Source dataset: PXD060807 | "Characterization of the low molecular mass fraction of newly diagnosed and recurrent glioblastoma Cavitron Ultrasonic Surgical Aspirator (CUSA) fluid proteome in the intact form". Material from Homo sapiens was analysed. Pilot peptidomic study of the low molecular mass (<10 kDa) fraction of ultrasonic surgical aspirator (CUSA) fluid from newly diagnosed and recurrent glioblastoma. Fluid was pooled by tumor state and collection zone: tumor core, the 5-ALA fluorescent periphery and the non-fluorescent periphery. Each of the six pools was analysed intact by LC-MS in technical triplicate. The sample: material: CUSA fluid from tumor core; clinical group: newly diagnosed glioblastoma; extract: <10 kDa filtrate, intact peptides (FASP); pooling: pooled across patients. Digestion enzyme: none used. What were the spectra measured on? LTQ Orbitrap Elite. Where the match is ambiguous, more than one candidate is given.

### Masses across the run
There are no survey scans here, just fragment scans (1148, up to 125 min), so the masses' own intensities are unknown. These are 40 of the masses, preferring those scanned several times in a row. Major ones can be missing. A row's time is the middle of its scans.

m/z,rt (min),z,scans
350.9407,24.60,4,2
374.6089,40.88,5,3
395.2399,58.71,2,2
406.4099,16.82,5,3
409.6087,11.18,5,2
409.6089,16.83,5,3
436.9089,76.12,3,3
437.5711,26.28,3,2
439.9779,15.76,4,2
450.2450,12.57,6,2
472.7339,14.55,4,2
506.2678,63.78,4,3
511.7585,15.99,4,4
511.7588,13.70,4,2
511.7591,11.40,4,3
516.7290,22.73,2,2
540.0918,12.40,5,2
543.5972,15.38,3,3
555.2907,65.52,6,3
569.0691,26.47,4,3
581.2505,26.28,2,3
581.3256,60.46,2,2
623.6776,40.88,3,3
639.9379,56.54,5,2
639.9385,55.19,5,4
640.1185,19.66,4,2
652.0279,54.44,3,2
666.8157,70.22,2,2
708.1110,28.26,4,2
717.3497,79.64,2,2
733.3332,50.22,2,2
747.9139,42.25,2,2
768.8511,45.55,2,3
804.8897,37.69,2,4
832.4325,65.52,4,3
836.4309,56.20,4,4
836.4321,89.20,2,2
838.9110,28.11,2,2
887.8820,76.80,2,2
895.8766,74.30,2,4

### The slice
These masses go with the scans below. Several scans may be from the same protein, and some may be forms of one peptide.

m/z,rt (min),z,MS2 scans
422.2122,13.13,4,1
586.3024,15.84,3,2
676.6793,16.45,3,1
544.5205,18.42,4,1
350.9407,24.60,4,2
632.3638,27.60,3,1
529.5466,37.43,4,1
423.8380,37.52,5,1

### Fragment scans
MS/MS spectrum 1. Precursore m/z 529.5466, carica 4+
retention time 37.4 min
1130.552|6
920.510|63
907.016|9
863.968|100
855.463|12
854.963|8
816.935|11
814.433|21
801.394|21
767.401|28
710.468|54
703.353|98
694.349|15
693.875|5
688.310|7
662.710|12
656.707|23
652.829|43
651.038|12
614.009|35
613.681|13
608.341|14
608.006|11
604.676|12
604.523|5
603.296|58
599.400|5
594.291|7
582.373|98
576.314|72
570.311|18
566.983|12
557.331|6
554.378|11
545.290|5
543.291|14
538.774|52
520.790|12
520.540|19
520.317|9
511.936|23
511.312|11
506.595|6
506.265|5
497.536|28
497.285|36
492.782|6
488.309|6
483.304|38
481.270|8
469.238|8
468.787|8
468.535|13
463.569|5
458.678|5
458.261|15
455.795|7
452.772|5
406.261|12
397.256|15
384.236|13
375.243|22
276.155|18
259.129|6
Fragment ions: 276.155 y2 +KE | 488.309 y4 +VI | 538.774 y9++ | 603.296 y10++ +E | 652.829 y11++ +V | 703.353 y12++ +T | 469.238 y12+++ | 767.401 y13++ +K | 511.936 y13+++ | 816.935 y14++ +V | 384.236 b3 +RNI | 483.304 b4 +V | 582.373 b5 +V | 710.468 b6 +K | 406.261 b7++ +T | 455.795 b8++ +V | 520.317 b9++ +E | 481.270 b12+++ +MRD | 814.433 b14++ +GE | 543.291 b14+++ | 863.968 b15++ +V | 576.314 b15+++ | 920.510 b16++ +I | 614.009 b16+++ | 656.707 b17+++ +K | 259.129 y2-NH3 | 594.291 y10-H2O++ | 694.349 y12-H2O++ | 397.256 b7-H2O++ | 511.312 b9-H2O++ | 854.963 b15-H2O++ | 554.378 a5 | 458.261 int KTVE | 855.463 b15-H2O++ 13C
Best match: RNIVVKTVEMRDGEVIKE
Match confidence: 99%
Alternative assignments: none
Source protein: Glial fibrillary acidic protein (GFAP, P14136)

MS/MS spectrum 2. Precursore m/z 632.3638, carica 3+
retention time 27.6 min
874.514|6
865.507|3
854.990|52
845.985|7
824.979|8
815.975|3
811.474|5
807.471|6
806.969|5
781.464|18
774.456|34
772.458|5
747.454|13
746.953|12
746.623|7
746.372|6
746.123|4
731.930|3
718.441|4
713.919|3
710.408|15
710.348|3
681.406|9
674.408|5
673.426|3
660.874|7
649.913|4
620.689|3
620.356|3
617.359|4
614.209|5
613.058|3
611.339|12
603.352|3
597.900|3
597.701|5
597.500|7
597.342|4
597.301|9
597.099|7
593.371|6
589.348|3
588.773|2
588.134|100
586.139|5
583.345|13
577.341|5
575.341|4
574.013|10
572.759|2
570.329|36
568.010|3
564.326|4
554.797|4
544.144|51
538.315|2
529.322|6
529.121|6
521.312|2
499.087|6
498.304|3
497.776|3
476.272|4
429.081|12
Fragment ions: 476.272 y4 | 575.341 y5 +V | 674.408 y6 +V | 529.322 y9++ +RNI | 593.371 y10++ +K | 649.913 y11++ +L | 718.441 y12++ +H | 746.953 y13++ +G | 811.474 y14++ +E | 854.990 y15++ +S | 570.329 y15+++ | 603.352 y16+++ +V | 710.348 b7 | 497.776 b9++ +KR | 554.797 b10++ +N | 611.339 b11++ +I | 660.874 b12++ +V | 710.408 b13++ +V | 774.456 b14++ +K | 824.979 b15++ +T | 874.514 b16++ +V | 845.985 y15-H2O++ | 815.975 b15-H2O++ | 865.507 b16-H2O++ | 747.454 y13++ 13C
Best match: SVSEGHLKRNIVVKTVE
Match confidence: 99%
Alternative assignments: none
Source protein: Glial fibrillary acidic protein (GFAP, P14136)

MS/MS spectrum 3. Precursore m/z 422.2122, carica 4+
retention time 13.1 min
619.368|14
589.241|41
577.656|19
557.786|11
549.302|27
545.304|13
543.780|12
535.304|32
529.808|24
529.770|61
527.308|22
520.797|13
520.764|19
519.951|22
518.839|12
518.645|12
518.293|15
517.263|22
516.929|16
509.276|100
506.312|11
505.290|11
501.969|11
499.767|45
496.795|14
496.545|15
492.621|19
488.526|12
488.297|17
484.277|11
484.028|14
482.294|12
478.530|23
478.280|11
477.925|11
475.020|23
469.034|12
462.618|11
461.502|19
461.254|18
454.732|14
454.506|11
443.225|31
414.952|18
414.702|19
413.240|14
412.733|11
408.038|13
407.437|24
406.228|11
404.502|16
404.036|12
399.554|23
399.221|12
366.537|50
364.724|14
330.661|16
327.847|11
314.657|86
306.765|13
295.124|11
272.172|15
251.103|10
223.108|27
Fragment ions: 314.657 y5++ | 443.225 y7++ +KE | 499.767 y8++ +I | 549.302 y9++ +V | 366.537 y9+++ | 589.241 b5 | 295.124 b5++ | 529.770 b9++ | 520.764 b9-H2O++ | 399.221 int GEVI
Best match: MRDGEVIKESKQEH
Match confidence: 75%
Alternative assignments: none
Source protein: Glial fibrillary acidic protein (GFAP, P14136), if the peptide is right

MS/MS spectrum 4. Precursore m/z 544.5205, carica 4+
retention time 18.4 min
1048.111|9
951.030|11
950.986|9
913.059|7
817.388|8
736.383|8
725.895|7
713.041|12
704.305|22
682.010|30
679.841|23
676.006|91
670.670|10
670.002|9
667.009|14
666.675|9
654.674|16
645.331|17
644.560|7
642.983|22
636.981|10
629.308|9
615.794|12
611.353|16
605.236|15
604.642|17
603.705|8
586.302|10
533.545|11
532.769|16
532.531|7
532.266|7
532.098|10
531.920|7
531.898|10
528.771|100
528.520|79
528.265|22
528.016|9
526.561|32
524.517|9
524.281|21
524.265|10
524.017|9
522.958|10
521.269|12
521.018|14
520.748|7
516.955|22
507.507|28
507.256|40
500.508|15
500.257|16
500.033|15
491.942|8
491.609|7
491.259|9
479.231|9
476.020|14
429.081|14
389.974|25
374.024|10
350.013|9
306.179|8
Fragment ions: 629.308 y5 | 615.794 y10++ | 679.841 y11++ +K | 736.383 y12++ +I | 491.259 y12+++ | 524.281 y13+++ +V | 586.302 y15+++ +GE | 605.236 b5 | 704.305 b6 +V | 817.388 b7 +I | 645.331 b11++ | 604.642 b15+++ | 642.983 b16+++ +D | 676.006 b17+++ +V | 528.520 p-CH4SO++++ | 528.771 p-CH4SO++++ 13C
Best match: M[+15.9949]RDGEVIKESKQEHKDVM
Match confidence: 99%
Alternative assignments: none
Source protein: Glial fibrillary acidic protein (GFAP, P14136)

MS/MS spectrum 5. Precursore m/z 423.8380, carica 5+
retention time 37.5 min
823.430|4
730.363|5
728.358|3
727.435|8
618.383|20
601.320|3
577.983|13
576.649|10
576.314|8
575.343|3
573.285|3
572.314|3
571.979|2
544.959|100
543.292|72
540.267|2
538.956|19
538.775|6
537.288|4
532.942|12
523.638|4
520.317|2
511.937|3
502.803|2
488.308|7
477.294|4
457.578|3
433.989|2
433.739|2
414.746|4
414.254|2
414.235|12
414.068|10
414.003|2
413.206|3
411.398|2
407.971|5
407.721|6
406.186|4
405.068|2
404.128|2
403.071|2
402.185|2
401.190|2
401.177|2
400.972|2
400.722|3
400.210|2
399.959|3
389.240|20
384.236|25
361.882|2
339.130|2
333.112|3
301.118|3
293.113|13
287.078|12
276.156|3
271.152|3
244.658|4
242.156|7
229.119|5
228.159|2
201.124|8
The same neutral mass as scan 1, at another charge and at about the same time. The peaks in common include scan 1's b3, b9++, b14+++, b15+++, y2, y4, y9++ and y13+++.
Fragment ions: 276.156 y2 +KE | 389.240 y3 +I | 488.308 y4 +V | 244.658 y4++ | 538.775 y9++ | 511.937 y13+++ | 544.959 y14+++ +V | 577.983 y15+++ +V | 271.152 b2 +RN | 384.236 b3 +I | 242.156 b4++ +V | 520.317 b9++ | 543.292 b14+++ | 576.314 b15+++ +V | 201.124 int TV | 229.119 int VE | 576.649 b15+++ 13C
Best match: RNIVVKTVEMRDGEVIKE
Match confidence: 90%
Alternative assignments: none
Source protein: Glial fibrillary acidic protein (GFAP, P14136)

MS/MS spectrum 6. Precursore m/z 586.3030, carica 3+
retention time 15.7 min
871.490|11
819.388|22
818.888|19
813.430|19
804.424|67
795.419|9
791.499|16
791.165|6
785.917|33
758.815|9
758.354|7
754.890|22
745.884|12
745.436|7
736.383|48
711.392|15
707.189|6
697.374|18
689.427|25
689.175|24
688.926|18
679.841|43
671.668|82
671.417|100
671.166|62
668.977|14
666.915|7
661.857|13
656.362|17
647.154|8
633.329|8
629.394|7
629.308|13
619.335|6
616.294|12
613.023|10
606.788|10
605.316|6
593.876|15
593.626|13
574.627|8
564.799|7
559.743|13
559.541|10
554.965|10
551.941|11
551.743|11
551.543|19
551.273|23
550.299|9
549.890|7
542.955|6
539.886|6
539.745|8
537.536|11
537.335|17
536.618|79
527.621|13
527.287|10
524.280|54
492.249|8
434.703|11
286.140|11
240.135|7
Relative to scan 4, the neutral mass is about 418.17 Da lighter. Shared peaks include scan 4's y5, y11++, y12++ and y13+++. Moved by the same mass: that scan's b6 to 286.140 (b3 here).
Fragment ions: 492.249 y4 | 629.308 y5 +H | 758.354 y6 +E | 551.273 y9++ +SKQ | 679.841 y11++ +KE | 736.383 y12++ +I | 785.917 y13++ +V | 524.280 y13+++ | 286.140 b3 +GEV | 656.362 b6 +IKE | 871.490 b8 +SK | 564.799 b10++ +QE | 633.329 b11++ +H | 697.374 b12++ +K | 754.890 b13++ +D | 804.424 b14++ +V | 434.703 y7-H2O++ | 606.788 y10-H2O++ | 745.884 b13-H2O++ | 795.419 b14-H2O++
Best match: GEVIKESKQEHKDVM
Match confidence: 99%
Alternative assignments: none
Source protein: Glial fibrillary acidic protein (GFAP, P14136)

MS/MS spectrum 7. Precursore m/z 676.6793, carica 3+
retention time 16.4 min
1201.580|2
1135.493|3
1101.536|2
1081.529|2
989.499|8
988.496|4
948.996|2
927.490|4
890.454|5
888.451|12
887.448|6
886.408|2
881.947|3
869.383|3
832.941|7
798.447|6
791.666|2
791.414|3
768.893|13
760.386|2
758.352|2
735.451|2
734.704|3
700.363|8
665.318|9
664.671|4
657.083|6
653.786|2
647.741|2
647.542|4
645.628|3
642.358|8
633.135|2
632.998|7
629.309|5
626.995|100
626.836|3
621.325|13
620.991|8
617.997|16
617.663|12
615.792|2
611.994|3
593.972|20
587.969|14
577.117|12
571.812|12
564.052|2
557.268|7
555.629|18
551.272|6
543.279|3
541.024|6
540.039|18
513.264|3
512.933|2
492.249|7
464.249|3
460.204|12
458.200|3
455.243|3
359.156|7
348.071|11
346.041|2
Against scan 6, the neutral mass is about 271.13 Da heavier. Shared peaks include that scan's y4, y5, y6 and y9++. Moved by the same mass, divided by the ion's charge: that scan's b3 to 557.268 (b5 here), b6 to 927.490 (b8 here), b10++ to 700.363 (b12++ here), b11++ to 768.893 (b13++ here), b12++ to 832.941 (b14++ here).
Fragment ions: 492.249 y4 | 629.309 y5 +H | 758.352 y6 +E | 886.408 y7 +Q | 1101.536 y9 +SK | 551.272 y9++ | 615.792 y10++ +E | 458.200 b4 | 557.268 b5 +V | 798.447 b7 +IK | 927.490 b8 +E | 464.249 b8++ | 571.812 b10++ +SK | 700.363 b12++ +QE | 768.893 b13++ +H | 832.941 b14++ +K | 890.454 b15++ +D | 869.383 y7-NH3 | 455.243 b8-H2O++ | 626.836 b11-H2O++ | 760.386 b13-NH3++ | 881.947 b15-NH3++
Best match: RDGEVIKESKQEHKDVM
Match confidence: 99%
Alternative assignments: none
Source protein: Glial fibrillary acidic protein (GFAP, P14136)

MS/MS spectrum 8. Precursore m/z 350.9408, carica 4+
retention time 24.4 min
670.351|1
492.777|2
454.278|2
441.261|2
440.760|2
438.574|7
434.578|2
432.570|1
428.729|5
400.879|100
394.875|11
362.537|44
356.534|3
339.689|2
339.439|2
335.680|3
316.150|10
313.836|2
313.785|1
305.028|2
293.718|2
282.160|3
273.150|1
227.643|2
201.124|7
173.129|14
Fragment ions: 454.278 y4 | 227.643 y4++ | 670.351 y6 +SE | 335.680 y6++ | 428.729 y8++ +SV | 492.777 y9++ +K | 362.537 y10+++ +T | 400.879 y11+++ +D | 438.574 y12+++ +L | 201.124 b2 +SL | 316.150 b3 +D | 273.150 b5++ +TK | 173.129 a2
Best match: SLDTKSVSEGHLK
Match confidence: 99%
Alternative assignments: none
Source protein: Glial fibrillary acidic protein (GFAP, P14136)

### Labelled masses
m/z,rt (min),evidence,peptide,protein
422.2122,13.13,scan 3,MRDGEVIKESKQEH (uncertain),"GFAP, if the peptide is right"
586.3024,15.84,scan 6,GEVIKESKQEHKDVM,GFAP
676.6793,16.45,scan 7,RDGEVIKESKQEHKDVM,GFAP
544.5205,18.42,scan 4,M[+15.9949]RDGEVIKESKQEHKDVM,GFAP
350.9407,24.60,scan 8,SLDTKSVSEGHLK,GFAP
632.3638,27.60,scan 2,SVSEGHLKRNIVVKTVE,GFAP
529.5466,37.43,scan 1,RNIVVKTVEMRDGEVIKE,GFAP
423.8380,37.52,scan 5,RNIVVKTVEMRDGEVIKE,GFAP

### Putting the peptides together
- Scans 1, 2, 4, 5, 6, 7 and 8: 6 peptides of Glial fibrillary acidic protein (GFAP, P14136). These scans cover residues 393-432 of its 432 residues. Scan 3 may belong here too.